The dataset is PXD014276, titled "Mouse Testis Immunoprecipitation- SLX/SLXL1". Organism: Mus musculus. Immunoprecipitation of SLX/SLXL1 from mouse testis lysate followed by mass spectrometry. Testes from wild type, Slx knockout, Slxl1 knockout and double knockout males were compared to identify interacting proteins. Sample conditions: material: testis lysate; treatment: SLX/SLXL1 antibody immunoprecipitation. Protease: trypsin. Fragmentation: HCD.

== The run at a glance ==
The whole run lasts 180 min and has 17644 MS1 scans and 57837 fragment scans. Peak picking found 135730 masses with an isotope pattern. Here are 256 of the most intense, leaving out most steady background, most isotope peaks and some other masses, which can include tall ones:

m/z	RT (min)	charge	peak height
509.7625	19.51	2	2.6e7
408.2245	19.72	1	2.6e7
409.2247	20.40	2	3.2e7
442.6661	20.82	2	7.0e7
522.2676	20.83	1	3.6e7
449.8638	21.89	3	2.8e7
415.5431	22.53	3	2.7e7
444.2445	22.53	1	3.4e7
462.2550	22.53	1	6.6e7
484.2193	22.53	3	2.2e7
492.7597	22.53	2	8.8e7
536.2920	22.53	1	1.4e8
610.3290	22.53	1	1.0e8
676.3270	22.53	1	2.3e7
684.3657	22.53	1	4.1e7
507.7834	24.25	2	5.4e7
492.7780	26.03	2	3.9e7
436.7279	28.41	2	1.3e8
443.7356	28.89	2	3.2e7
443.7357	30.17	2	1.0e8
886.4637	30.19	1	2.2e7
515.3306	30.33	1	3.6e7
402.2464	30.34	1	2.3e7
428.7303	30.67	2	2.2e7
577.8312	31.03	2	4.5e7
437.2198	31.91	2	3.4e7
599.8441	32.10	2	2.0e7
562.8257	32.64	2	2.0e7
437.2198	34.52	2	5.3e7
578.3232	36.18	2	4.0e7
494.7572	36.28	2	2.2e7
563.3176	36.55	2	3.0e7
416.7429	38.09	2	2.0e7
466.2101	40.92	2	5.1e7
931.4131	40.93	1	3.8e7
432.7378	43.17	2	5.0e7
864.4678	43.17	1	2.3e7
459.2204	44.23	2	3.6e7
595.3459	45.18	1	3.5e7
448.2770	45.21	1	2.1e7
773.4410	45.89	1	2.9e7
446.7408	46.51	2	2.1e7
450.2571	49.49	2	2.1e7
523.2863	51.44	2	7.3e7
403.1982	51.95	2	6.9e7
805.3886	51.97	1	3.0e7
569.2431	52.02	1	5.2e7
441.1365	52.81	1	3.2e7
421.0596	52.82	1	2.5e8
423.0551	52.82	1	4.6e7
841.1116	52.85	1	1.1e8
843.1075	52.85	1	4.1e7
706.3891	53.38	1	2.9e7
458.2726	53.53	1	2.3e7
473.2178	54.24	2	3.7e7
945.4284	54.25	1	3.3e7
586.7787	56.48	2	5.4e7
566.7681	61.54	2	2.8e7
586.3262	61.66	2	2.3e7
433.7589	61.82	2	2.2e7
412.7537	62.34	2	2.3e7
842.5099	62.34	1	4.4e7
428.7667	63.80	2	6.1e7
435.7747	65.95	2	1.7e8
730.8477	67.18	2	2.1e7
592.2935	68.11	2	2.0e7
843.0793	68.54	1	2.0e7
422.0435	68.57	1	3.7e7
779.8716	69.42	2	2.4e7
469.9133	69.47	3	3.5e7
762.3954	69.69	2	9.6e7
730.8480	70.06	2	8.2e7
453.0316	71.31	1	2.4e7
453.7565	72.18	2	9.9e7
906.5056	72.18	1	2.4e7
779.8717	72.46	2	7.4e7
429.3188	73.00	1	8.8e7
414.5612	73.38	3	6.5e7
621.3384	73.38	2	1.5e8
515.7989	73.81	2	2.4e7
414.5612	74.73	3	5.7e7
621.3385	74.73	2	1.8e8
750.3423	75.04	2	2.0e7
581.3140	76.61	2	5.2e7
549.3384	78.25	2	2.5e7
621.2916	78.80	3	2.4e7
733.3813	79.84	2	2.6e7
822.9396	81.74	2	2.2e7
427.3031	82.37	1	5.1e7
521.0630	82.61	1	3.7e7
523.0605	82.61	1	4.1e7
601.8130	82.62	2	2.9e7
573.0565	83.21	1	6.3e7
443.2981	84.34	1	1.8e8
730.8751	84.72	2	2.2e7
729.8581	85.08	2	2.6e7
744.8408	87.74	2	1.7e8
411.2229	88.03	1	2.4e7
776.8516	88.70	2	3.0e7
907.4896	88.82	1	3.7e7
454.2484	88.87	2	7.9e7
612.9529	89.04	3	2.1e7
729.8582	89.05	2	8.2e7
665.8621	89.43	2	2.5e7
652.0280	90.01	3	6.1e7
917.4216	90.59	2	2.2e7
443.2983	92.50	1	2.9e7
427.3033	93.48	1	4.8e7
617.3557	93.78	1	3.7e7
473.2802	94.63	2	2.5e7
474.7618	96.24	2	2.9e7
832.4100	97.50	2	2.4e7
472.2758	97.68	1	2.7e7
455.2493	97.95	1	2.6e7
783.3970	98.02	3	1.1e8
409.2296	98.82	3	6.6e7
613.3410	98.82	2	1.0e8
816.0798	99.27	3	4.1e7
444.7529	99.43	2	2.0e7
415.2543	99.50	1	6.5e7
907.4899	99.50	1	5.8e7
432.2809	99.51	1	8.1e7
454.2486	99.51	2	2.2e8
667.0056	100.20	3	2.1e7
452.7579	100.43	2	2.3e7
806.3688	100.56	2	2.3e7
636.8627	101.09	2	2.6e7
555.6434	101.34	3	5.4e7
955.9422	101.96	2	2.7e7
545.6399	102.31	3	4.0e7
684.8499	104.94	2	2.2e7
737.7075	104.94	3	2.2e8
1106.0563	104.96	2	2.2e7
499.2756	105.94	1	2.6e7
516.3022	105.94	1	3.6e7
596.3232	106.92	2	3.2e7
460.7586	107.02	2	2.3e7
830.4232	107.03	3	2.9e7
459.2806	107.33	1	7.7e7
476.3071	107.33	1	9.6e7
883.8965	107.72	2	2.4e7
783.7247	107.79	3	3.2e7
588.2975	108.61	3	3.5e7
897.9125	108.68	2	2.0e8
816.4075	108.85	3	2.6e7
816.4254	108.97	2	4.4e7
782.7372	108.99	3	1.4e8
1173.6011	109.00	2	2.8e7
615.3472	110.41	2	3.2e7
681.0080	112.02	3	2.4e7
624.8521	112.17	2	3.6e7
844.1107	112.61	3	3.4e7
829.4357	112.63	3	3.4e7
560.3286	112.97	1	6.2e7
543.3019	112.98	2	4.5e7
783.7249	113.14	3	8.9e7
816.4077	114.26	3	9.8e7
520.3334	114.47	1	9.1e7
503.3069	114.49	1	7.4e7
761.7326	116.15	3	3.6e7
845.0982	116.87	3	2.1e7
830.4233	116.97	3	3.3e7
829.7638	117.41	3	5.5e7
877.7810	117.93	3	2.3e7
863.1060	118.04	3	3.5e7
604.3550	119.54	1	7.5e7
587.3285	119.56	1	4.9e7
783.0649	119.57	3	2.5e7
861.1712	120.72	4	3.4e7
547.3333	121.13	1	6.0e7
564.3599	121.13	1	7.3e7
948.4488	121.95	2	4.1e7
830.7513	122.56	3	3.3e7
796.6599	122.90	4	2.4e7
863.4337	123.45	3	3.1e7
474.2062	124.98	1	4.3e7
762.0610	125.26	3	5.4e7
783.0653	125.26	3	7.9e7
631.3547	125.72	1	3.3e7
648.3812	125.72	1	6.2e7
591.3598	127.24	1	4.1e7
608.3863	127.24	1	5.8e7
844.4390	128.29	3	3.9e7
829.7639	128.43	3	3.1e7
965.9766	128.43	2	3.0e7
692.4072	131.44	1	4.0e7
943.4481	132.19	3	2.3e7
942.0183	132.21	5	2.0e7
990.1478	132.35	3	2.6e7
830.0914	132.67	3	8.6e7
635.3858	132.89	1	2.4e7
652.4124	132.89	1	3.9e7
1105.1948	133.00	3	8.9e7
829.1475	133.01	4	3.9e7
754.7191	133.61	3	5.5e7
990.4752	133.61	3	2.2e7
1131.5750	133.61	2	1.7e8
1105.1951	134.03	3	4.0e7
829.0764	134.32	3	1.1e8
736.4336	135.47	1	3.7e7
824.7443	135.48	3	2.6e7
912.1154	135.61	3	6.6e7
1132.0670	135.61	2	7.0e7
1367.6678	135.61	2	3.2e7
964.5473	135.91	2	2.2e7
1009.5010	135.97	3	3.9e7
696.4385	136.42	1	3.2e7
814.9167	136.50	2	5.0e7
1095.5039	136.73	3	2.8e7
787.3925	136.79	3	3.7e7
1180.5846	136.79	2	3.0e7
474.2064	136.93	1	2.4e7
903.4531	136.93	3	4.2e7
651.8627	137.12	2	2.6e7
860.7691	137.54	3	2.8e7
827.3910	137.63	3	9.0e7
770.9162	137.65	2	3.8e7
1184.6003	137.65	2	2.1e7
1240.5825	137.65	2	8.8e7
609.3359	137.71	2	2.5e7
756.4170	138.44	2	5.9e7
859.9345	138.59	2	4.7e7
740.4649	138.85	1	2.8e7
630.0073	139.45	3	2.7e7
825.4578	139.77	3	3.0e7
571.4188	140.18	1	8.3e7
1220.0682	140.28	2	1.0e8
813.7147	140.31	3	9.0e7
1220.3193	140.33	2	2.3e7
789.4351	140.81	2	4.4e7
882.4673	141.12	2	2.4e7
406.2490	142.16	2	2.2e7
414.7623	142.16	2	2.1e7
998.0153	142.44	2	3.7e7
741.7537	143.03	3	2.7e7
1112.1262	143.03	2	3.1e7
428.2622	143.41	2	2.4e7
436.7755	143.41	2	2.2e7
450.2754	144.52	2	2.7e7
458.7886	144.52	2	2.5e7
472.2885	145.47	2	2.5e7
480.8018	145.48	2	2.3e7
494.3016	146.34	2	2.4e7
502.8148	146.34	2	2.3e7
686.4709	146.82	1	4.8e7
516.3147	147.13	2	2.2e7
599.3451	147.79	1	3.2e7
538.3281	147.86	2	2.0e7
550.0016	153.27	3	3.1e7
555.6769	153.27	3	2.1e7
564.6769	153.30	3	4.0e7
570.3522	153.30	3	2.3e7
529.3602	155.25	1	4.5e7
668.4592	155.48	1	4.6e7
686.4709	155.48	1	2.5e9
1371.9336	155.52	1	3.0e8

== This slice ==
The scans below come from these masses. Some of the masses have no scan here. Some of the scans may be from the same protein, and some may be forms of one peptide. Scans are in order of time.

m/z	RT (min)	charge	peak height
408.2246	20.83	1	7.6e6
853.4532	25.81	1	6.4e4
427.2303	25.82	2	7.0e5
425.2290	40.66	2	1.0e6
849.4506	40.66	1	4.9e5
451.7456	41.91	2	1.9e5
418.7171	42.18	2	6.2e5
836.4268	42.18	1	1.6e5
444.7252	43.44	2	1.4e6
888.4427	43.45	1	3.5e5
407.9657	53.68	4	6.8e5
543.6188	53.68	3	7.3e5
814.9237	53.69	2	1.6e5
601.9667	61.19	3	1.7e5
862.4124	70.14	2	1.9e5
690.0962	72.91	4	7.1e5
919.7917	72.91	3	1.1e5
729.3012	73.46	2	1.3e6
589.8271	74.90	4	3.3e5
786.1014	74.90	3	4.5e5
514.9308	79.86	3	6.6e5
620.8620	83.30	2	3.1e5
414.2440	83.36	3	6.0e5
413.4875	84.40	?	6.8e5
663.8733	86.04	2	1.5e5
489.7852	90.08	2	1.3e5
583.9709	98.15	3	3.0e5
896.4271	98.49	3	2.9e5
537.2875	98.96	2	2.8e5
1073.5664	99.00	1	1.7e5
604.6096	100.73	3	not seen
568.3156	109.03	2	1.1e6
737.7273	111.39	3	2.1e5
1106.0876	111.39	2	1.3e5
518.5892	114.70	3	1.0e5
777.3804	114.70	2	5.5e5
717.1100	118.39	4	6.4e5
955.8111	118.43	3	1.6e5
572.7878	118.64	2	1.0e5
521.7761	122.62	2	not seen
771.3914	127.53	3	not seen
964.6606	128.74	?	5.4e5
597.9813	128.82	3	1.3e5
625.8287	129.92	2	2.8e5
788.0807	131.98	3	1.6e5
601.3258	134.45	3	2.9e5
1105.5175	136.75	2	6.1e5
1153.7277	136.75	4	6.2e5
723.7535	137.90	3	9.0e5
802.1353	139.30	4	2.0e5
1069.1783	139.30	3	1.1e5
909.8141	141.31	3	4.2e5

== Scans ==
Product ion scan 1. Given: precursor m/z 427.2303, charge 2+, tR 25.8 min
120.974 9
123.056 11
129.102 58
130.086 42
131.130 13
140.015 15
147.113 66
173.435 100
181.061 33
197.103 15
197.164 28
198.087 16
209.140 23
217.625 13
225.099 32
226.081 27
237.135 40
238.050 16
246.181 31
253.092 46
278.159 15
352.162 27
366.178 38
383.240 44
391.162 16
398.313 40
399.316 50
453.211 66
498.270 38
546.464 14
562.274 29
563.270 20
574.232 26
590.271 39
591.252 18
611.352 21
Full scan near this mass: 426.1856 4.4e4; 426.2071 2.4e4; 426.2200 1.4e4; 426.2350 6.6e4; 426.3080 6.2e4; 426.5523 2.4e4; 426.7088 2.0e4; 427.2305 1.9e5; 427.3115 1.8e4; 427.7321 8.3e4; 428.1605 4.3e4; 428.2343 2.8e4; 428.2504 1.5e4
Matched peaks:
| m/z | ion |
|---|---|
| 147.11 | y1 +K |
| 246.18 | y2 +V |
| 383.24 | y3 +H |
| 498.27 | y4 +D |
| 611.35 | y5 +L |
| 129.10 | y1-H2O |
| 130.09 | y1-NH3 |
| 225.10 | b2-H2O |
| 226.08 | b2-NH3 |
| 453.21 | b4-H2O |
| 590.27 | b5-H2O |
| 591.25 | b5-NH3 |
| 352.16 | int DHV |
| 366.18 | int LDH |
ID: QNLDHVK 99%
Source protein: Piwi-like protein 1 (Piwil1, Q9JMB7)

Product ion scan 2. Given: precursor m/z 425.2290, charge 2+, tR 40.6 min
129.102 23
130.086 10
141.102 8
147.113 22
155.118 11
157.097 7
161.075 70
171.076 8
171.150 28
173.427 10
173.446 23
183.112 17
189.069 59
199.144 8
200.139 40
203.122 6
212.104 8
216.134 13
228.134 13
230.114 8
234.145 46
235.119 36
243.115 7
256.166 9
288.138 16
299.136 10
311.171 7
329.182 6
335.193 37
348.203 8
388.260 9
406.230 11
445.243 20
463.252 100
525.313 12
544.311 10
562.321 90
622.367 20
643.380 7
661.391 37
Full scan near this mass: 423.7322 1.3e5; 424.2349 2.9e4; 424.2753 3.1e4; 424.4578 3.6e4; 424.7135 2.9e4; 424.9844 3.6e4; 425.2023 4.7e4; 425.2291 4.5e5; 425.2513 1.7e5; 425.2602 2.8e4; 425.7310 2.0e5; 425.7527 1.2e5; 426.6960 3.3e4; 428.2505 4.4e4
Matched peaks:
| m/z | ion |
|---|---|
| 147.11 | y1 +K |
| 234.15 | y2 +S |
| 335.19 | y3 +T |
| 406.23 | y4 +A |
| 463.25 | y5 +G |
| 562.32 | y6 +V |
| 661.39 | y7 +V |
| 189.07 | b2 +GM |
| 288.14 | b3 +V |
| 129.10 | y1-H2O |
| 130.09 | y1-NH3 |
| 216.13 | y2-H2O |
| 445.24 | y5-H2O |
| 544.31 | y6-H2O |
| 643.38 | y7-H2O |
| 161.08 | a2 |
| 157.10 | int VG |
| 171.15 | int VV-CO |
| 199.14 | int VV |
| 212.10 | int GAT-H2O |
| 228.13 | int VGA |
| 230.11 | int GAT |
| 256.17 | int VVG |
| 329.18 | int VGAT |
ID: GMVVGATSK 99%
Source protein: Piwi-like protein 1 (Piwil1, Q9JMB7)

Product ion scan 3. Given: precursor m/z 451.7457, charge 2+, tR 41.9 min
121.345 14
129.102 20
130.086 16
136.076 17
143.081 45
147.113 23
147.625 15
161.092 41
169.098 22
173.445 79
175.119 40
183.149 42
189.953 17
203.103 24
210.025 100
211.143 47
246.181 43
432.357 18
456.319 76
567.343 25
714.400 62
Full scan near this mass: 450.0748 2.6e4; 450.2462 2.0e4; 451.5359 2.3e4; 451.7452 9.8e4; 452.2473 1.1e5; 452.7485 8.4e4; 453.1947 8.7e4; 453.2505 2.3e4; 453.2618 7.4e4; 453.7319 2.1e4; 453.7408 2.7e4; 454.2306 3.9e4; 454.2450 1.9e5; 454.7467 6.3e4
Matched peaks: no assignments
ID: unassigned

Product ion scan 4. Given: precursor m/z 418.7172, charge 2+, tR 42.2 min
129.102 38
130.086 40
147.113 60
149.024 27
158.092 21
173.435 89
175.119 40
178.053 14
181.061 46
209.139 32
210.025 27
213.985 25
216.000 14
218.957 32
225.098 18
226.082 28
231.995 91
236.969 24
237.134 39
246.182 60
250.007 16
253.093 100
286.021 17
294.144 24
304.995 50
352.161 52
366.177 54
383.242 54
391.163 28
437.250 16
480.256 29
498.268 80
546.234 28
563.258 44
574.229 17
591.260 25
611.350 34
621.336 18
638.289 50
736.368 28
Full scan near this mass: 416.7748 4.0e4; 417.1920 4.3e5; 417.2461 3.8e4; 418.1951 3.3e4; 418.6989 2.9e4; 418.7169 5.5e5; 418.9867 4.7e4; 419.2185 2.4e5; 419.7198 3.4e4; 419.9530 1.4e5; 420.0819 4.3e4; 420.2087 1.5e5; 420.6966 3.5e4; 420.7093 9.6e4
Against scan 1, this peptide measures about 17.03 Da lighter. Recurring here: scan 1's y1, y2, y3, y4 and y5.
Matched peaks:
| m/z | ion |
|---|---|
| 147.11 | y1 +K |
| 246.18 | y2 +V |
| 383.24 | y3 +H |
| 498.27 | y4 +D |
| 611.35 | y5 +L |
| 226.08 | b2 +[Gln->pyro-Glu]-QN |
| 591.26 | b5 +LDH |
| 129.10 | y1-H2O |
| 130.09 | y1-NH3 |
| 480.26 | y4-H2O |
| 574.23 | b5-NH3 |
| 563.26 | a5 |
| 352.16 | int DHV |
| 366.18 | int LDH |
ID: [Gln->pyro-Glu]-QNLDHVK 99%
Source protein: Piwi-like protein 1 (Piwil1, Q9JMB7)

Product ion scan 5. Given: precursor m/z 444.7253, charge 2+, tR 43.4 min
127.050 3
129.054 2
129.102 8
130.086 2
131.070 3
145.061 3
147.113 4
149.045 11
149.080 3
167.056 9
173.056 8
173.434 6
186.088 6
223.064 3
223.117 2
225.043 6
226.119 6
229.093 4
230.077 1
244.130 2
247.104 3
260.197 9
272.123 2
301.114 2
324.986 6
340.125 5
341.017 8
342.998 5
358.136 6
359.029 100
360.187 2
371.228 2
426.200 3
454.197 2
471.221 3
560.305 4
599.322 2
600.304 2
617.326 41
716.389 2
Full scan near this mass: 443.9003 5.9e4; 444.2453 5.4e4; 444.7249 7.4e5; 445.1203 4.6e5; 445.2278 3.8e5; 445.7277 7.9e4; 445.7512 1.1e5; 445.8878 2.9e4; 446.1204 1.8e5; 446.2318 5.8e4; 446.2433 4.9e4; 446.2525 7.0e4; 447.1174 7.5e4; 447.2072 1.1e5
Matched peaks:
| m/z | ion |
|---|---|
| 147.11 | y1 +K |
| 260.20 | y2 +L |
| 560.31 | y5 +DGQ |
| 617.33 | y6 +G |
| 716.39 | y7 +V |
| 173.06 | b2 +DG |
| 272.12 | b3 +V |
| 129.10 | y1-H2O |
| 130.09 | y1-NH3 |
| 371.23 | y3-NH3 |
| 600.30 | y6-NH3 |
| 145.06 | a2 |
| 244.13 | a3 |
| 230.08 | int GDG |
| 301.11 | int DGQ |
| 358.14 | int GDGQ |
ID: DGVGDGQLK 99%
Source protein: Piwi-like protein 1 (Piwil1, Q9JMB7)

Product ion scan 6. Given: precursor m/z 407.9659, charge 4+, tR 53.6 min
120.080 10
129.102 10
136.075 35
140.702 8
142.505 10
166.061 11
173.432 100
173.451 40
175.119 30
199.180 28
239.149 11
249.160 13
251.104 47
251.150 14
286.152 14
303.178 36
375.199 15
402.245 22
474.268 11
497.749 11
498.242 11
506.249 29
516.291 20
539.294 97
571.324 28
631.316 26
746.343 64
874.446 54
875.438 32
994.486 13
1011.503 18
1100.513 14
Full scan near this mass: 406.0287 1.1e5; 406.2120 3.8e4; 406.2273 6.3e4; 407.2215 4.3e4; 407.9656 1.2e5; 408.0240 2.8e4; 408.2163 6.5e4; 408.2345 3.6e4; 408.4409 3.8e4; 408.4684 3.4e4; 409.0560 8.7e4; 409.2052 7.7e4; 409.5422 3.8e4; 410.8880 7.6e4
Matched peaks:
| m/z | ion |
|---|---|
| 175.12 | y1 +R |
| 303.18 | y2 +Q |
| 402.25 | y3 +V |
| 516.29 | y4 +N |
| 631.32 | y5 +D |
| 746.34 | y6 +D |
| 874.45 | y7 +K |
| 1011.50 | y8 +H |
| 506.25 | y8++ |
| 286.15 | y2-NH3 |
| 199.18 | a2 |
| 251.15 | int IH |
| 136.08 | Y immonium |
ID: LIDYIHKDDNVQR 99%
Source protein: Piwi-like protein 1 (Piwil1, Q9JMB7)

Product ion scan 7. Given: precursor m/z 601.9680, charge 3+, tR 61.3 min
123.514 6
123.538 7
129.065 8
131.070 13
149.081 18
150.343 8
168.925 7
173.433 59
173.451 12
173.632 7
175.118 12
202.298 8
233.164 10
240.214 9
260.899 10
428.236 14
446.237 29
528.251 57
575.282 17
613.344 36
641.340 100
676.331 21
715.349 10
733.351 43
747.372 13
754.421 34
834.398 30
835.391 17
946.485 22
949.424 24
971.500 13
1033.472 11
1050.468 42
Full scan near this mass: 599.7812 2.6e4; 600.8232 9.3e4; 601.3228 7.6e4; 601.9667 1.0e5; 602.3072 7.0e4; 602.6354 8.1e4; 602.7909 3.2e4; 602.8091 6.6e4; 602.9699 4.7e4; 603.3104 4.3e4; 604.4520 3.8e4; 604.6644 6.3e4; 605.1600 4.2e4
Matched peaks:
| m/z | ion |
|---|---|
| 175.12 | y1 +R |
| 446.24 | y4 +SSP |
| 575.28 | y5 +E |
| 676.33 | y6 +T |
| 733.35 | y7 +G |
| 834.40 | y8 +T |
| 949.42 | y9 +D |
| 1050.47 | y10 +T |
| 528.25 | b5 |
| 641.34 | b6 +L |
| 754.42 | b7 +L |
| 428.24 | b8++ +T |
| 715.35 | y7-H2O |
| 613.34 | a6 |
ID: RADANLLTDTGTESSPR 99%
Source protein: Exosome complex component RRP46 (Exosc5, Q9CRA8)

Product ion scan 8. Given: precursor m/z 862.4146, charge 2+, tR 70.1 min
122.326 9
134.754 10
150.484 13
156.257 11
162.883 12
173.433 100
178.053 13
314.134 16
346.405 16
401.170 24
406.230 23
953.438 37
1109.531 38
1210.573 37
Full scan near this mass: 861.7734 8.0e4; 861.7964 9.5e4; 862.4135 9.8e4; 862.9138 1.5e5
Matched peaks:
| m/z | ion |
|---|---|
| 406.23 | y4 |
| 953.44 | y9 |
| 1109.53 | y11 +GV |
| 1210.57 | y12 +T |
| 401.17 | b4 |
| 314.13 | int PTD |
ID: SPTDLTGVC[Carbamidomethyl]SSNVSATK 90%
Source protein: Centriolar coiled-coil protein of 110 kDa (Ccp110, Q7TSH4)

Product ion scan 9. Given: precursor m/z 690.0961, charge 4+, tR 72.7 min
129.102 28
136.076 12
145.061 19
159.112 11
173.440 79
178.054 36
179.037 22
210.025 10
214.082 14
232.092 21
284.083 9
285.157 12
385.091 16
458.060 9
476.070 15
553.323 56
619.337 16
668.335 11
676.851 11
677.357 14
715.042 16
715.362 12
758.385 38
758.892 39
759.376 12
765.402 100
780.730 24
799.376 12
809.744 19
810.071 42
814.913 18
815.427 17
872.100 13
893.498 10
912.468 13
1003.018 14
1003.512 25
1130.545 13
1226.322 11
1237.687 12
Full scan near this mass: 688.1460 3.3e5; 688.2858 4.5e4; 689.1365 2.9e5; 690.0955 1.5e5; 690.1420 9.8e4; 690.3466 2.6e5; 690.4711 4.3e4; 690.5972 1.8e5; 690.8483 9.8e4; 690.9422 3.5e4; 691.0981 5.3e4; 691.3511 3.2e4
Matched peaks:
| m/z | ion |
|---|---|
| 553.32 | y4 |
| 668.34 | y5 +D |
| 765.40 | y6 +P |
| 893.50 | y7 +K |
| 1237.69 | y11 |
| 619.34 | y11++ |
| 676.85 | y12++ +D |
| 758.39 | y13++ +Y |
| 814.91 | y14++ +I |
| 1003.02 | y17++ +YNV |
| 780.73 | y20+++ +PTH |
| 809.74 | y21+++ +S |
| 145.06 | b2 +SG |
| 232.09 | b3 +S |
| 912.47 | y16-H2O++ |
| 214.08 | b3-H2O |
| 136.08 | Y immonium |
| 677.36 | y12++ iso1 |
| 758.89 | y13++ iso1 |
| 1003.51 | y17++ iso1 |
ID: SGSVSPTHYNVIYDSSGLKPDHIQR 99%
Source protein: Piwi-like protein 1 (Piwil1, Q9JMB7)

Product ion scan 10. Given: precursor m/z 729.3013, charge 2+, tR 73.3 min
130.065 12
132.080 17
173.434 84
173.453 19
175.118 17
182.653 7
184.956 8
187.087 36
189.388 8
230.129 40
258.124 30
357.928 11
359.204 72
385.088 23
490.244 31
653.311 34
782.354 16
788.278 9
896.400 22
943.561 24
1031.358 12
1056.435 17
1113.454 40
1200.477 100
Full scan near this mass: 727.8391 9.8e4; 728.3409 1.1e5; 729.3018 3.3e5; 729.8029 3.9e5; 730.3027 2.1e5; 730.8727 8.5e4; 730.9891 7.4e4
Matched peaks:
| m/z | ion |
|---|---|
| 175.12 | y1 +R |
| 359.20 | y3 +PS |
| 490.24 | y4 +M |
| 653.31 | y5 +Y |
| 782.35 | y6 +E |
| 896.40 | y7 +N |
| 1056.44 | y8 +C[Carbamidomethyl] |
| 1113.45 | y9 +G |
| 1200.48 | y10 +S |
| 258.12 | b2 +AW |
| 788.28 | b7-NH3 |
| 230.13 | a2 |
ID: AWSGC[Carbamidomethyl]NEYMPSR 99%
Source protein: Piwi-like protein 1 (Piwil1, Q9JMB7)

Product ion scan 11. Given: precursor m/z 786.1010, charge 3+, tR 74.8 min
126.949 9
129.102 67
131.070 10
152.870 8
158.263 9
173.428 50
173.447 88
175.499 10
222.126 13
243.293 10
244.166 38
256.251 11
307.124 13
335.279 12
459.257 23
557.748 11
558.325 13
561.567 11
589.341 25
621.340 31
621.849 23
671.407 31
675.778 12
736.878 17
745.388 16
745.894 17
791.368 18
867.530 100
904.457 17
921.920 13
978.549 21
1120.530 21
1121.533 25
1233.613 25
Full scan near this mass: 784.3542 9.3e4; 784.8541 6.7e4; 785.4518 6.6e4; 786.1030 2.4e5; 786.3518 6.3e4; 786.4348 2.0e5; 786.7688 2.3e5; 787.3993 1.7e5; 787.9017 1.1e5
Matched peaks:
| m/z | ion |
|---|---|
| 244.17 | y2 +PK |
| 459.26 | y4 +SQ |
| 558.33 | y5 +V |
| 671.41 | y6 +L |
| 867.53 | y8 +PV |
| 791.37 | b6 |
| 904.46 | b7 +I |
| 1120.53 | b9 +TD |
| 1233.61 | b10 +L |
| 745.39 | b12++ +KQ |
| 129.10 | y1-H2O |
| 736.88 | b12-NH3++ |
| 745.89 | b12++ iso1 |
| 1121.53 | b9 iso1 |
ID: KQYNQEITDLKQPVLVSQPK 90%
Source protein: Piwi-like protein 1 (Piwil1, Q9JMB7)

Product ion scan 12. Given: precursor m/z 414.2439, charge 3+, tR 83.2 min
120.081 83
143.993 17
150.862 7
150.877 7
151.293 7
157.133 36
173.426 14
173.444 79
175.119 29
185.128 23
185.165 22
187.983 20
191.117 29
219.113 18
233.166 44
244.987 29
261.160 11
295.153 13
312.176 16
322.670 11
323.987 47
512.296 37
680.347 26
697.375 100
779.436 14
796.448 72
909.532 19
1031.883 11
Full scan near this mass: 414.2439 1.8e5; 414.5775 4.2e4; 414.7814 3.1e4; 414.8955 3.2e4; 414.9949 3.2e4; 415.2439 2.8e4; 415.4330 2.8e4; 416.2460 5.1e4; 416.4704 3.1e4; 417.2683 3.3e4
Matched peaks:
| m/z | ion |
|---|---|
| 175.12 | y1 +R |
| 312.18 | y2 +H |
| 512.30 | y4 +SI |
| 697.38 | y6 +GQ |
| 796.45 | y7 +V |
| 909.53 | y8 +L |
| 185.13 | b2 +LA |
| 295.15 | y2-NH3 |
| 680.35 | y6-NH3 |
| 157.13 | a2 |
| 191.12 | int AF-CO |
| 219.11 | int AF |
| 233.17 | int FL-CO |
| 261.16 | int FL |
| 120.08 | F immonium |
ID: LAFLVGQSIHR 99%
Source protein: Piwi-like protein 1 (Piwil1, Q9JMB7)

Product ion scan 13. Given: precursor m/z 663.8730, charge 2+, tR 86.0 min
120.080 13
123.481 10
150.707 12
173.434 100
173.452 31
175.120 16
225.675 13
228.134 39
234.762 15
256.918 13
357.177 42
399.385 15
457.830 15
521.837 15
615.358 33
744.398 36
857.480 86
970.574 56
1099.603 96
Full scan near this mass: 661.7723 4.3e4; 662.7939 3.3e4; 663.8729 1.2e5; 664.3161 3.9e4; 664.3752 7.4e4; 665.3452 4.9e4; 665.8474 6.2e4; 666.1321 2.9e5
Matched peaks:
| m/z | ion |
|---|---|
| 175.12 | y1 +R |
| 615.36 | y5 |
| 744.40 | y6 +E |
| 857.48 | y7 +L |
| 970.57 | y8 +I |
| 1099.60 | y9 +E |
| 228.13 | b2 +VQ |
| 357.18 | b3 +E |
ID: VQEILENVQVR 99%
Source protein: Centriolar coiled-coil protein of 110 kDa (Ccp110, Q7TSH4)

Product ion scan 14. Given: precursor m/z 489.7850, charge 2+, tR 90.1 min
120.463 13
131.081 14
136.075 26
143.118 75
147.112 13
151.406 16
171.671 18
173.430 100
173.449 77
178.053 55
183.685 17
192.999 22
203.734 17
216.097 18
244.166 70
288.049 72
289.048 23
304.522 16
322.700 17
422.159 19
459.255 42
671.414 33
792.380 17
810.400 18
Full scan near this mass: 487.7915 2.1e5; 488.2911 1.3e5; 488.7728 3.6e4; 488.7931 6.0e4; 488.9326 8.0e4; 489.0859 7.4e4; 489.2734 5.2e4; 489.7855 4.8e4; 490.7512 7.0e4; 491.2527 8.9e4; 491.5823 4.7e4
Relative to scan 11, this peptide measures about 1377.73 Da lighter. Recurring here: scan 11's y2, y4 and y6.
Matched peaks:
| m/z | ion |
|---|---|
| 147.11 | y1 +K |
| 244.17 | y2 +P |
| 459.26 | y4 +SQ |
| 671.41 | y6 +LV |
ID: [Gln->pyro-Glu]-QPVLVSQPK 99%
Source protein: Piwi-like protein 1 (Piwil1, Q9JMB7)

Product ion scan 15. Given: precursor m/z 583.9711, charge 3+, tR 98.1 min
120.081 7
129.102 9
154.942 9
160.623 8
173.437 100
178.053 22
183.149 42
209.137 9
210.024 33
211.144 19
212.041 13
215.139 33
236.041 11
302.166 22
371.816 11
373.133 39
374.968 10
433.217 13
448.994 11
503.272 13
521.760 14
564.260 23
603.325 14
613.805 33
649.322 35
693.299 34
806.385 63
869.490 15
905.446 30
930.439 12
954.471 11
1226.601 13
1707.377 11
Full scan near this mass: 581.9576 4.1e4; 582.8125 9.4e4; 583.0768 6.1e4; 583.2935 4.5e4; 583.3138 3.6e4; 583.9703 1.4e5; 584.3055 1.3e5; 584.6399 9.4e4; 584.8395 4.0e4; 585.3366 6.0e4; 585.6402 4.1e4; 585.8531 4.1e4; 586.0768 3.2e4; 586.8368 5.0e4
Matched peaks:
| m/z | ion |
|---|---|
| 433.22 | y4 |
| 564.26 | y5 +M |
| 693.30 | y6 +E |
| 806.39 | y7 +L |
| 905.45 | y8 +V |
| 521.76 | y9++ +H |
| 1226.60 | y11 +PS |
| 613.81 | y11++ |
| 649.32 | y12++ +A |
| 215.14 | a2 |
| 603.33 | int PIAPSH |
ID: ELPIAPSHVLEMSGNR 99%
Source protein: RNA-binding protein 33 (Rbm33, Q9CXK9)

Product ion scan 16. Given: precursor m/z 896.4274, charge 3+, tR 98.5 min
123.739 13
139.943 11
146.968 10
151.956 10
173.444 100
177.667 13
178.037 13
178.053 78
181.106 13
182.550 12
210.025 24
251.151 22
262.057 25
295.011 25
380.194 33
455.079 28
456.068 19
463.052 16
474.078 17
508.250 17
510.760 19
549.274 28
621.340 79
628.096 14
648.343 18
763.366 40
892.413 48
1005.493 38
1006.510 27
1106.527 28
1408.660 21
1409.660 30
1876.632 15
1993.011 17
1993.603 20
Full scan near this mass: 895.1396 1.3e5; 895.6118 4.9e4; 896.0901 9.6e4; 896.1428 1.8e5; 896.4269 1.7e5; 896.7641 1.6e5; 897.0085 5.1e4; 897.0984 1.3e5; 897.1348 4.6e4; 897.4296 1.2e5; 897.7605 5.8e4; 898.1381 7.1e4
Matched peaks:
| m/z | ion |
|---|---|
| 549.27 | y4 |
| 648.34 | y5 +V |
| 763.37 | y6 +D |
| 892.41 | y7 +E |
| 1005.49 | y8 +L |
| 1106.53 | y9 +T |
| 1408.66 | y12 +SSQ |
| 251.15 | b2 +LH |
| 380.19 | b3 +E |
| 621.34 | b5 +LQ |
| 510.76 | b9++ |
| 508.25 | int HELQ |
| 1409.66 | y12 iso1 |
ID: LHELQPSSQC[Carbamidomethyl]VSSQTLEDVC[Carbamidomethyl]ELK 99%
Source protein: Centriolar coiled-coil protein of 110 kDa (Ccp110, Q7TSH4)

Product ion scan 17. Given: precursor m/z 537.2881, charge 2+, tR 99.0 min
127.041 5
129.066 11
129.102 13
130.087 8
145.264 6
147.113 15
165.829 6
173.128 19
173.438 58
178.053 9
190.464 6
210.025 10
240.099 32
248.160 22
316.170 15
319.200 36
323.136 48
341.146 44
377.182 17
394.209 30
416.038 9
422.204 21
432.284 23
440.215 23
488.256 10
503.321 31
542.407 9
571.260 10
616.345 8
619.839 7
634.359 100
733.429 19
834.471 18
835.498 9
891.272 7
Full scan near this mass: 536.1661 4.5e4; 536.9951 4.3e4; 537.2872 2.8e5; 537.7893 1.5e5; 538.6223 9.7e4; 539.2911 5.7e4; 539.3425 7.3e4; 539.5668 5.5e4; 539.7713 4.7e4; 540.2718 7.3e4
Matched peaks:
| m/z | ion |
|---|---|
| 147.11 | y1 +K |
| 248.16 | y2 +T |
| 319.20 | y3 +A |
| 432.28 | y4 +I |
| 503.32 | y5 +A |
| 634.36 | y6 +M |
| 733.43 | y7 +V |
| 834.47 | y8 +T |
| 240.10 | b2 +[Gln->pyro-Glu]-QQ |
| 341.15 | b3 +T |
| 440.22 | b4 +V |
| 571.26 | b5 +M |
| 129.10 | y1-H2O |
| 130.09 | y1-NH3 |
| 616.35 | y6-H2O |
| 323.14 | b3-H2O |
| 422.20 | b4-H2O |
| 316.17 | int MAI |
ID: [Gln->pyro-Glu]-QQTVMAIATK 99%
Source protein: Piwi-like protein 1 (Piwil1, Q9JMB7)

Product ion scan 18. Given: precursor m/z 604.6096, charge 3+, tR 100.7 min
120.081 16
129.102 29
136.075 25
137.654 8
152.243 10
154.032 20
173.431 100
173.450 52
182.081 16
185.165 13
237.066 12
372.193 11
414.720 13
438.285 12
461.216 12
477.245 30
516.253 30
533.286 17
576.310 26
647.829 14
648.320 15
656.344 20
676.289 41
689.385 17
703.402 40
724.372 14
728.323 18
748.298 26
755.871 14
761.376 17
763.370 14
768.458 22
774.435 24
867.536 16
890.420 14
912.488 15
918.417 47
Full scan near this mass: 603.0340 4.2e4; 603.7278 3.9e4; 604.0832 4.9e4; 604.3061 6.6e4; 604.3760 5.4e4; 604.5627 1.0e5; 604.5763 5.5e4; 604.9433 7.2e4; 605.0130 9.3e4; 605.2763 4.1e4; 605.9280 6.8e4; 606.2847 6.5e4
Matched peaks: no assignments
ID: unknown

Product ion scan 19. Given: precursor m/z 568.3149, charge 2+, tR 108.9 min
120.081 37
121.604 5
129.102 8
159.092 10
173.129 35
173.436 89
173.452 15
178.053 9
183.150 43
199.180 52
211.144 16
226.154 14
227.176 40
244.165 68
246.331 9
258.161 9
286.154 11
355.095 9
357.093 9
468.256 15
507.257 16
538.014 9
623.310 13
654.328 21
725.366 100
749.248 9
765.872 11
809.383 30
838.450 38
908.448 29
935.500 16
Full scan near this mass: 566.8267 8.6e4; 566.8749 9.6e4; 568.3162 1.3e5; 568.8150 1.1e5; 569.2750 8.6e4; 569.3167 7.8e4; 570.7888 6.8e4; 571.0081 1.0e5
Matched peaks:
| m/z | ion |
|---|---|
| 507.26 | y4 |
| 654.33 | y5 +F |
| 725.37 | y6 +A |
| 838.45 | y7 +I |
| 935.50 | y8 +P |
| 468.26 | y8++ |
| 129.10 | y1-H2O |
| 173.13 | a2 |
| 120.08 | F immonium |
ID: SLPIAFSC[Carbamidomethyl]LK 95%
Source protein: Predicted gene 5901 (Gm5901, D3YVJ1)

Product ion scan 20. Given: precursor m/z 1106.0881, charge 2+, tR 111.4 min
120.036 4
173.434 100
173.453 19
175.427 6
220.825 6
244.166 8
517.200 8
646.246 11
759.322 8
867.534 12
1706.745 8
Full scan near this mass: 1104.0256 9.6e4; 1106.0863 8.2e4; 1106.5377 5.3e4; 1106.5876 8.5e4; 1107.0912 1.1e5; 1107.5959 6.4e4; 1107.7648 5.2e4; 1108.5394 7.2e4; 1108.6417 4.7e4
Against scan 11, this peptide measures about 145.12 Da lighter. Shared peaks include that scan's y2 and y8. Shifted by that mass: that scan's b6 to 646.25 (b5 here), b7 to 759.32 (b6 here).
Matched peaks:
| m/z | ion |
|---|---|
| 244.17 | y2 +PK |
| 867.53 | y8 |
| 517.20 | b4 |
| 646.25 | b5 +E |
| 759.32 | b6 +I |
ID: [Gln->pyro-Glu]-QYNQEITDLKQPVLVSQPK 90%
Source protein: Piwi-like protein 1 (Piwil1, Q9JMB7)

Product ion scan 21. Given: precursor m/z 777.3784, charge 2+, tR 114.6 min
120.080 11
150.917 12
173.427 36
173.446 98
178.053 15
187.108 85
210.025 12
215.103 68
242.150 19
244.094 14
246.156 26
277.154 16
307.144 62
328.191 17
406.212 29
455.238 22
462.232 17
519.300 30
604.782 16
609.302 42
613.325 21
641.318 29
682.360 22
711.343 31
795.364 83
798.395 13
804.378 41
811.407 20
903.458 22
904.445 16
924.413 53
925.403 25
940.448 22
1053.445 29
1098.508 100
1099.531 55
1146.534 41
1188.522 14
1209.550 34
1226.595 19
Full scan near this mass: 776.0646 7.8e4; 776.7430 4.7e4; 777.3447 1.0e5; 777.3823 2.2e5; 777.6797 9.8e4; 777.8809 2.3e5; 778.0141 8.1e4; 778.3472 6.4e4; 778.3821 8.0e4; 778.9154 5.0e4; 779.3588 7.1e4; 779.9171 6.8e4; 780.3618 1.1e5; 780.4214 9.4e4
Matched peaks:
| m/z | ion |
|---|---|
| 307.14 | y2 +C[Carbamidomethyl]K |
| 406.21 | y3 +V |
| 519.30 | y4 +L |
| 682.36 | y5 +Y |
| 811.41 | y6 +E |
| 940.45 | y7 +E |
| 1098.51 | y9 +GT |
| 1226.60 | y10 +Q |
| 215.10 | b2 +DV |
| 328.19 | b3 +L |
| 1209.55 | y10-NH3 |
| 604.78 | y10-H2O++ |
| 711.34 | y12-NH3++ |
| 187.11 | a2 |
| 242.15 | int LQ |
| 277.15 | int YL |
ID: DVLQGTEEYLVC[Carbamidomethyl]K 99%
Probable co-eluting peptide: AFVHWYVGEGMEEGEFSEAR (3+, m/z 777.35): y2 246.16, y4 462.23, y5 609.30, b5 641.32, y7 795.36, b7 903.46, y8 924.41, y9 1053.45, b10 1146.53

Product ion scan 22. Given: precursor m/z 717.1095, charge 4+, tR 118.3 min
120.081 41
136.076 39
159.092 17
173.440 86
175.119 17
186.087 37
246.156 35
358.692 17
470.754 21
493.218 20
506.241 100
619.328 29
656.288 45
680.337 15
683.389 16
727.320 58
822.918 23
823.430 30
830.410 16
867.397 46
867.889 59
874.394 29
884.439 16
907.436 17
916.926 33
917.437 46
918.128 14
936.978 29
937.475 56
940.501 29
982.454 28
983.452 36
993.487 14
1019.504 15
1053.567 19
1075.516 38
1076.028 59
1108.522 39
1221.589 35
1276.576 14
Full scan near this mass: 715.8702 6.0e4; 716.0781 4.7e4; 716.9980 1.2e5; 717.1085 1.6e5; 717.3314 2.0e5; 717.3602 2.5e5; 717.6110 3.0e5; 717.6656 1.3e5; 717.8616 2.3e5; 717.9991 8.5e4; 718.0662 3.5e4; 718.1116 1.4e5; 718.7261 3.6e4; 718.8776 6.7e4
Matched peaks:
| m/z | ion |
|---|---|
| 175.12 | y1 +R |
| 246.16 | y2 +A |
| 506.24 | y4 +ME |
| 619.33 | y5 +L |
| 358.69 | y6++ +P |
| 830.41 | y7 +N |
| 993.49 | y8 +Y |
| 1108.52 | y9 +D |
| 1221.59 | y10 +I |
| 884.44 | y21+++ |
| 918.13 | y22+++ +T |
| 683.39 | b6 |
| 940.50 | b8 +WA |
| 470.75 | b8++ |
| 1053.57 | b9 +L |
| 822.92 | b13++ |
| 936.98 | b15++ +ID |
| 1075.52 | b17++ +YN |
| 136.08 | Y immonium |
| 159.09 | W immonium |
| 937.48 | b15++ iso1 |
ID: LTSRPQWALYQYHIDYNPLMEAR 99%
Source protein: Piwi-like protein 1 (Piwil1, Q9JMB7)

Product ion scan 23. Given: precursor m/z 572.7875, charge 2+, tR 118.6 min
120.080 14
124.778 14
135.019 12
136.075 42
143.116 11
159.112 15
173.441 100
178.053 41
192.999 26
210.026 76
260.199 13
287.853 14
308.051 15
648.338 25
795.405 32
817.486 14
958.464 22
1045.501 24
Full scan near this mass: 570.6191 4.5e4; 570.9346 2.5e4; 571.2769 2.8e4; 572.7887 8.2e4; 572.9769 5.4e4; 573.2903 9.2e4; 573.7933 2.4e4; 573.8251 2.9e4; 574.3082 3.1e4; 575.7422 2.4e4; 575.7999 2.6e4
Matched peaks:
| m/z | ion |
|---|---|
| 260.20 | y2 +IK |
| 648.34 | y5 +SDW |
| 795.41 | y6 +F |
| 958.46 | y7 +Y |
| 1045.50 | y8 +S |
| 159.11 | a2 |
| 120.08 | F immonium |
| 136.08 | Y immonium |
ID: VSYFSDWIK 99%
Source protein: Inactive serine protease 39 (Prss39, O70169)

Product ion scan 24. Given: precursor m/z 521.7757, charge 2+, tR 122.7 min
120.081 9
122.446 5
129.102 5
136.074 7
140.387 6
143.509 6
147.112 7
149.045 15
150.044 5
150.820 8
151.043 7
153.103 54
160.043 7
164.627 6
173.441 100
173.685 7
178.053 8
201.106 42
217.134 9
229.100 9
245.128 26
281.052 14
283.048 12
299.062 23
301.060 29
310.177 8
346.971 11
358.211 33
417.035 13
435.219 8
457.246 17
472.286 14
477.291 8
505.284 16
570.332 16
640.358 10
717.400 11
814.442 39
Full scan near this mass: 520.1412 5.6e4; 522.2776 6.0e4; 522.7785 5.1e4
Matched peaks:
| m/z | ion |
|---|---|
| 147.11 | y1 +K |
| 310.18 | y2 +Y |
| 457.25 | y3 +F |
| 570.33 | y4 +L |
| 717.40 | y5 +F |
| 814.44 | y6 +P |
| 229.10 | b2 +PM |
| 129.10 | y1-H2O |
| 201.11 | a2 |
| 358.21 | int PFL |
| 505.28 | int PFLF |
| 120.08 | F immonium |
| 136.07 | Y immonium |
ID: PMPFLFYK 99%
Source protein: Lymphocyte antigen 6K (Ly6k, Q9CWP4)

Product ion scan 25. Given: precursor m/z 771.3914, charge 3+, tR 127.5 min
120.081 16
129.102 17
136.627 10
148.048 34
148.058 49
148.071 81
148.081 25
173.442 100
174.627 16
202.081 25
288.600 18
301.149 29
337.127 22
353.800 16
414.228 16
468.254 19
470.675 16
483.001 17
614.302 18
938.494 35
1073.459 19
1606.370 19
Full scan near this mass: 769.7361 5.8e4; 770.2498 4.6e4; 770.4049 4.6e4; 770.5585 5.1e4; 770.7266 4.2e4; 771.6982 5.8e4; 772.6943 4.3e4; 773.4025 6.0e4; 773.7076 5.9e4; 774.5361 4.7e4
Matched peaks:
| m/z | ion |
|---|---|
| 468.25 | y4 |
| 938.49 | y10 |
| 202.08 | b2 +SN |
| 301.15 | b3 +V |
| 414.23 | b4 +L |
| 129.10 | y1-H2O |
| 120.08 | F immonium |
ID: SNVLLQGASQASSMGTAGLASFSK 60%; else something else 40%
Source protein: Centriolar coiled-coil protein of 110 kDa (Ccp110, Q7TSH4), if the peptide is right

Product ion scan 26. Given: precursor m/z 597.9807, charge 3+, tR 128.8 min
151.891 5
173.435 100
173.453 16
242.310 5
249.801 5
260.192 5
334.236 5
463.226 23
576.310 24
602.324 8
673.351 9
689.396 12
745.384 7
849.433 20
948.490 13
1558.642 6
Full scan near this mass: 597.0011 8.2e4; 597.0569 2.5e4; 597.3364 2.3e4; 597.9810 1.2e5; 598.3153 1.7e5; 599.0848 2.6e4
Matched peaks:
| m/z | ion |
|---|---|
| 463.23 | y4 |
| 576.31 | y5 +L |
| 689.40 | y6 +L |
| 849.43 | y7 +C[Carbamidomethyl] |
| 948.49 | y8 +V |
| 745.38 | b7 |
ID: VTSDTQIVVC[Carbamidomethyl]LLSSNR 90%
Source protein: Piwi-like protein 1 (Piwil1, Q9JMB7)

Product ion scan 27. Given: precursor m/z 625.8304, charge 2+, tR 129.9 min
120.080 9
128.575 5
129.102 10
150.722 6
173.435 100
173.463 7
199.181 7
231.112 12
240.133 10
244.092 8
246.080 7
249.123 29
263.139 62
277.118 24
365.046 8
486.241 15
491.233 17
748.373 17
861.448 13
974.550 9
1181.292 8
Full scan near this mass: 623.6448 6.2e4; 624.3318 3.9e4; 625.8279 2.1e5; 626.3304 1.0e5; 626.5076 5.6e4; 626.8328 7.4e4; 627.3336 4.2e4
Matched peaks:
| m/z | ion |
|---|---|
| 263.14 | y2 +PF |
| 491.23 | y4 +PM |
| 748.37 | y6 +EK |
| 861.45 | y7 +I |
| 974.55 | y8 +L |
| 277.12 | b2 +EF |
| 249.12 | a2 |
| 486.24 | int EKPM |
| 120.08 | F immonium |
ID: EFLIEKPMPF 99%
Source protein: Lymphocyte antigen 6K (Ly6k, Q9CWP4)

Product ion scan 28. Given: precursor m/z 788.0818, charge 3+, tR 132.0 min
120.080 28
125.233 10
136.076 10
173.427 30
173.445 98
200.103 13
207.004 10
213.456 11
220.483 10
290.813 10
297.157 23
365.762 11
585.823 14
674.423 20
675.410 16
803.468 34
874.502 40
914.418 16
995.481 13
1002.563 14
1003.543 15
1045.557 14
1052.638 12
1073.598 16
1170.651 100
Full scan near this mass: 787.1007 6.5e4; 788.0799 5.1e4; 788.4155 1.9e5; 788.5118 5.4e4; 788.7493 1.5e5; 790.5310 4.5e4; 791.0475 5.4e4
Matched peaks:
| m/z | ion |
|---|---|
| 674.42 | y6 |
| 803.47 | y7 +E |
| 874.50 | y8 +A |
| 1002.56 | y9 +Q |
| 1073.60 | y10 +A |
| 1170.65 | y11 +P |
| 585.82 | y11++ |
| 200.10 | b2 +AQ |
| 914.42 | b10-H2O |
| 297.16 | int PAQ |
| 120.08 | F immonium |
ID: AQEASLSTGSFLPAQAESVSLIR 90%
Source protein: Centriolar coiled-coil protein of 110 kDa (Ccp110, Q7TSH4)

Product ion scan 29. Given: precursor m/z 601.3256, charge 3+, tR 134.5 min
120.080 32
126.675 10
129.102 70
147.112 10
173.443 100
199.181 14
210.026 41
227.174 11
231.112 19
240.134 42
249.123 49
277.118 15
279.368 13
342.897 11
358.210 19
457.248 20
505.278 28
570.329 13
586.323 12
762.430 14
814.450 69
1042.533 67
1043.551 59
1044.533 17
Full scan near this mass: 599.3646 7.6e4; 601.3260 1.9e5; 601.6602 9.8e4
Relative to scan 27, the neutral mass is about 551.31 Da heavier. Recurring here: that scan's b2. Moved by the same mass: scan 27's y2 to 814.45 (y6 here), y4 to 1042.53 (y8 here).
Matched peaks:
| m/z | ion |
|---|---|
| 147.11 | y1 +K |
| 457.25 | y3 +FY |
| 570.33 | y4 +L |
| 814.45 | y6 +PF |
| 1042.53 | y8 +PM |
| 277.12 | b2 +EF |
| 129.10 | y1-H2O |
| 249.12 | a2 |
| 358.21 | int PFL |
| 505.28 | int PFLF |
| 120.08 | F immonium |
ID: EFLIEKPMPFLFYK 90%
Source protein: Lymphocyte antigen 6K (Ly6k, Q9CWP4)

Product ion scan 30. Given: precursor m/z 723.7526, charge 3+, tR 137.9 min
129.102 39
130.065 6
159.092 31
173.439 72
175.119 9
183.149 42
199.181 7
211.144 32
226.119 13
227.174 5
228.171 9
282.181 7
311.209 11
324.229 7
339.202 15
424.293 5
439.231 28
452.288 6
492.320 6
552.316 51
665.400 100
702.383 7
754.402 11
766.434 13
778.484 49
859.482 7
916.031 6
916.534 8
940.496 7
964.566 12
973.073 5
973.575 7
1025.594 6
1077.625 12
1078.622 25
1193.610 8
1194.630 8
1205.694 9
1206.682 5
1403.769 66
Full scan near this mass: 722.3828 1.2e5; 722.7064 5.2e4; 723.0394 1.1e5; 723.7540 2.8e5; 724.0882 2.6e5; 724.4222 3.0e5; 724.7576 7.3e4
Matched peaks:
| m/z | ion |
|---|---|
| 175.12 | y1 +R |
| 439.23 | y3 +YT |
| 552.32 | y4 +I |
| 665.40 | y5 +L |
| 778.48 | y6 +L |
| 964.57 | y7 +W |
| 1078.62 | y8 +N |
| 1403.77 | y11 +PLD |
| 702.38 | y11++ |
| 766.43 | y12++ +K |
| 859.48 | y14++ +SV |
| 916.03 | y15++ +I |
| 226.12 | b3 +GAP |
| 339.20 | b4 +L |
| 452.29 | b5 +I |
| 1205.69 | b12 |
| 311.21 | a4 |
| 424.29 | a5 |
| 183.15 | int PL-CO |
| 199.18 | int LI-CO |
| 211.14 | int PL |
| 227.17 | int LI |
| 228.17 | int VK |
| 282.18 | int APL |
| 324.23 | int PLI |
| 159.09 | W immonium |
| 916.53 | y15++ iso1 |
ID: GAPLISVKPLDNWLLIYTR 99%
Source protein: Piwi-like protein 1 (Piwil1, Q9JMB7)

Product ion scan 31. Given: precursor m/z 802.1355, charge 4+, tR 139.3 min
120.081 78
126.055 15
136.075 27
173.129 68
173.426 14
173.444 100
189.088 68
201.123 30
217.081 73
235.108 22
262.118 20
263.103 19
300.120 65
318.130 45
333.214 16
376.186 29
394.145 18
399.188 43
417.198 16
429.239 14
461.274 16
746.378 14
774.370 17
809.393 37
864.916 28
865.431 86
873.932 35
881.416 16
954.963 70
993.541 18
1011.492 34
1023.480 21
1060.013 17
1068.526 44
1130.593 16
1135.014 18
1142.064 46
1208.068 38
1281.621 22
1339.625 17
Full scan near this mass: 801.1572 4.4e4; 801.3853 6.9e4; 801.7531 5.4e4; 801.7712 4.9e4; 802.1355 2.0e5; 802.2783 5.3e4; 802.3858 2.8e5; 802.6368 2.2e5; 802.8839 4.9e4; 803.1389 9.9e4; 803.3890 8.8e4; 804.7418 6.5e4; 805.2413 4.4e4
Matched peaks:
| m/z | ion |
|---|---|
| 333.21 | y3 +VSK |
| 461.27 | y4 +Q |
| 865.43 | y7 +FQE |
| 993.54 | y8 +K |
| 1130.59 | y9 +H |
| 809.39 | y13++ |
| 954.96 | y15++ +YQ |
| 1011.49 | y16++ +L |
| 1068.53 | y17++ +N |
| 1142.06 | y18++ +F |
| 217.08 | b2 +SE |
| 318.13 | b3 +T |
| 417.20 | b4 +V |
| 864.92 | y14-NH3++ |
| 1060.01 | y17-NH3++ |
| 300.12 | b3-H2O |
| 399.19 | b4-H2O |
| 774.37 | b7-H2O |
| 189.09 | a2 |
| 173.13 | int TV-CO |
| 201.12 | int TV |
| 235.11 | int DF-CO |
| 262.12 | int FN |
| 263.10 | int DF |
| 376.19 | int LDF |
| 394.15 | int DFM |
| 120.08 | F immonium |
| 136.08 | Y immonium |
ID: SETVLDFMFNLYQQTEEHKFQEQVSK 99%
Source protein: Piwi-like protein 1 (Piwil1, Q9JMB7)

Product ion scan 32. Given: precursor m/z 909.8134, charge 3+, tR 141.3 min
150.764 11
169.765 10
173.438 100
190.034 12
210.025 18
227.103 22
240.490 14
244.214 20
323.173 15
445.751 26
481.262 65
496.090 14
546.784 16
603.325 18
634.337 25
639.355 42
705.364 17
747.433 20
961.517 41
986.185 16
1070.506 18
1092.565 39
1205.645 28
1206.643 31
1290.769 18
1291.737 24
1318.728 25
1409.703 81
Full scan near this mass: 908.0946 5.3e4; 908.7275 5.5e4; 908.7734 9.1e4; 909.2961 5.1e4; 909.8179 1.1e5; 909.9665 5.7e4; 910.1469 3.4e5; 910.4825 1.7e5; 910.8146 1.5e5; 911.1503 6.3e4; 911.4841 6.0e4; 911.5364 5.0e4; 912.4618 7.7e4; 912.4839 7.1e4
Matched peaks:
| m/z | ion |
|---|---|
| 634.34 | y6 |
| 747.43 | y7 +L |
| 1070.51 | y9 +C[Carbamidomethyl]Y |
| 1409.70 | y12 +PEL |
| 705.36 | y12++ |
| 639.36 | b7 |
| 445.75 | b10++ +PGP |
| 961.52 | b11 +A |
| 481.26 | b11++ |
| 1092.57 | b12 +M |
| 546.78 | b12++ |
| 1205.65 | b13 +L |
| 603.33 | b13++ |
| 1318.73 | b14 +I |
| 227.10 | int PE |
| 323.17 | int PGPA |
| 1206.64 | b13 iso1 |
ID: RGPGGTLPGPAMLIPELC[Carbamidomethyl]YLTGLTDK 90%
Source protein: Piwi-like protein 1 (Piwil1, Q9JMB7)

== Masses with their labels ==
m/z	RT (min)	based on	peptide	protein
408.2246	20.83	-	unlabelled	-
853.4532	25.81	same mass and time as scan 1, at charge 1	QNLDHVK	Piwil1
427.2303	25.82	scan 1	QNLDHVK	Piwil1
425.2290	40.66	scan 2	GMVVGATSK	Piwil1
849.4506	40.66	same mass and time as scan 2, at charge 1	GMVVGATSK	Piwil1
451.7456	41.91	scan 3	unlabelled	-
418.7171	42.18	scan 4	[Gln->pyro-Glu]-QNLDHVK	Piwil1
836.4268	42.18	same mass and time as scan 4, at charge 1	[Gln->pyro-Glu]-QNLDHVK	Piwil1
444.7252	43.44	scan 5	DGVGDGQLK	Piwil1
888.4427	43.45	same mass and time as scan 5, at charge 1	DGVGDGQLK	Piwil1
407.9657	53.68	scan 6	LIDYIHKDDNVQR	Piwil1
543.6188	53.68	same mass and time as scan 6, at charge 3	LIDYIHKDDNVQR	Piwil1
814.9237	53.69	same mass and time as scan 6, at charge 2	LIDYIHKDDNVQR	Piwil1
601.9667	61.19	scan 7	RADANLLTDTGTESSPR	Exosc5
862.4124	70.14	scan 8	SPTDLTGVC[Carbamidomethyl]SSNVSATK	Ccp110
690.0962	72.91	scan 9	SGSVSPTHYNVIYDSSGLKPDHIQR	Piwil1
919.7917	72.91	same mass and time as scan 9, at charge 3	SGSVSPTHYNVIYDSSGLKPDHIQR	Piwil1
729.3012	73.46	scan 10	AWSGC[Carbamidomethyl]NEYMPSR	Piwil1
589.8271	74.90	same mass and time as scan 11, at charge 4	KQYNQEITDLKQPVLVSQPK	Piwil1
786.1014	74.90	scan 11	KQYNQEITDLKQPVLVSQPK	Piwil1
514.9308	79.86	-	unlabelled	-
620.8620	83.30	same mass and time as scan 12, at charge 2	LAFLVGQSIHR	Piwil1
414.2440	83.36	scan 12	LAFLVGQSIHR	Piwil1
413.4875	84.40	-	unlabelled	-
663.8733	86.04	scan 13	VQEILENVQVR	Ccp110
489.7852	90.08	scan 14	[Gln->pyro-Glu]-QPVLVSQPK	Piwil1
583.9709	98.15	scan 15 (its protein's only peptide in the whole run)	ELPIAPSHVLEMSGNR	Rbm33 (rests on one peptide)
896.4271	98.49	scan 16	LHELQPSSQC[Carbamidomethyl]VSSQTLEDVC[Carbamidomethyl]ELK	Ccp110
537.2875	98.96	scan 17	[Gln->pyro-Glu]-QQTVMAIATK	Piwil1
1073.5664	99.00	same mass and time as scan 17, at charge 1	[Gln->pyro-Glu]-QQTVMAIATK	Piwil1
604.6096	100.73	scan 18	unlabelled	-
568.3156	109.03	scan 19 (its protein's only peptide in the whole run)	SLPIAFSC[Carbamidomethyl]LK	Predicted gene 5901 (D3YVJ1) (rests on one peptide)
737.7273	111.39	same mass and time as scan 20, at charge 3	[Gln->pyro-Glu]-QYNQEITDLKQPVLVSQPK	Piwil1
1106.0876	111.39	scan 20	[Gln->pyro-Glu]-QYNQEITDLKQPVLVSQPK	Piwil1
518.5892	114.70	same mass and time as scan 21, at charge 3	DVLQGTEEYLVC[Carbamidomethyl]K	-
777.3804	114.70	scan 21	DVLQGTEEYLVC[Carbamidomethyl]K	-
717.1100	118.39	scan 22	LTSRPQWALYQYHIDYNPLMEAR	Piwil1
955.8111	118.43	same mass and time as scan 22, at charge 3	LTSRPQWALYQYHIDYNPLMEAR	Piwil1
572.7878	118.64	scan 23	VSYFSDWIK	Prss39
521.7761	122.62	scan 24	PMPFLFYK	Ly6k
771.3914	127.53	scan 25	SNVLLQGASQASSMGTAGLASFSK (uncertain)	Ccp110, if the peptide is right
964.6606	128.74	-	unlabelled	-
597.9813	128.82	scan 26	VTSDTQIVVC[Carbamidomethyl]LLSSNR	Piwil1
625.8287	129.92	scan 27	EFLIEKPMPF	Ly6k
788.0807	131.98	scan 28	AQEASLSTGSFLPAQAESVSLIR	Ccp110
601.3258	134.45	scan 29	EFLIEKPMPFLFYK	Ly6k
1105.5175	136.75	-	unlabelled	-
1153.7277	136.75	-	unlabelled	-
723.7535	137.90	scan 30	GAPLISVKPLDNWLLIYTR	Piwil1
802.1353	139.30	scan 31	SETVLDFMFNLYQQTEEHKFQEQVSK	Piwil1
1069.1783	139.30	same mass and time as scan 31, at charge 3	SETVLDFMFNLYQQTEEHKFQEQVSK	Piwil1
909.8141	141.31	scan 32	RGPGGTLPGPAMLIPELC[Carbamidomethyl]YLTGLTDK	Piwil1

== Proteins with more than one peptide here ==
- Scans 1, 2, 4, 5, 6, 9, 10, 11, 12, 14, 17, 20, 22, 26, 30, 31 and 32: 16 peptides of Piwi-like protein 1 (Piwil1, Q9JMB7). These scans cover residues 54-62, 96-102, 122-144, 277-302, 349-368, 371-396, 425-437, 485-503, 550-565, 595-604, 686-697, 703-711, 787-811 and 839-849 of its 862 residues.
- Scans 8, 13, 16 and 28: 4 peptides of Centriolar coiled-coil protein of 110 kDa (Ccp110, Q7TSH4). These scans cover residues 15-37, 82-92, 426-442 and 502-524 of its 1004 residues. Scan 25 may belong here too.
- Scans 24, 27 and 29: 3 peptides of Lymphocyte antigen 6K (Ly6k, Q9CWP4). These scans cover residues 87-100 of its 154 residues.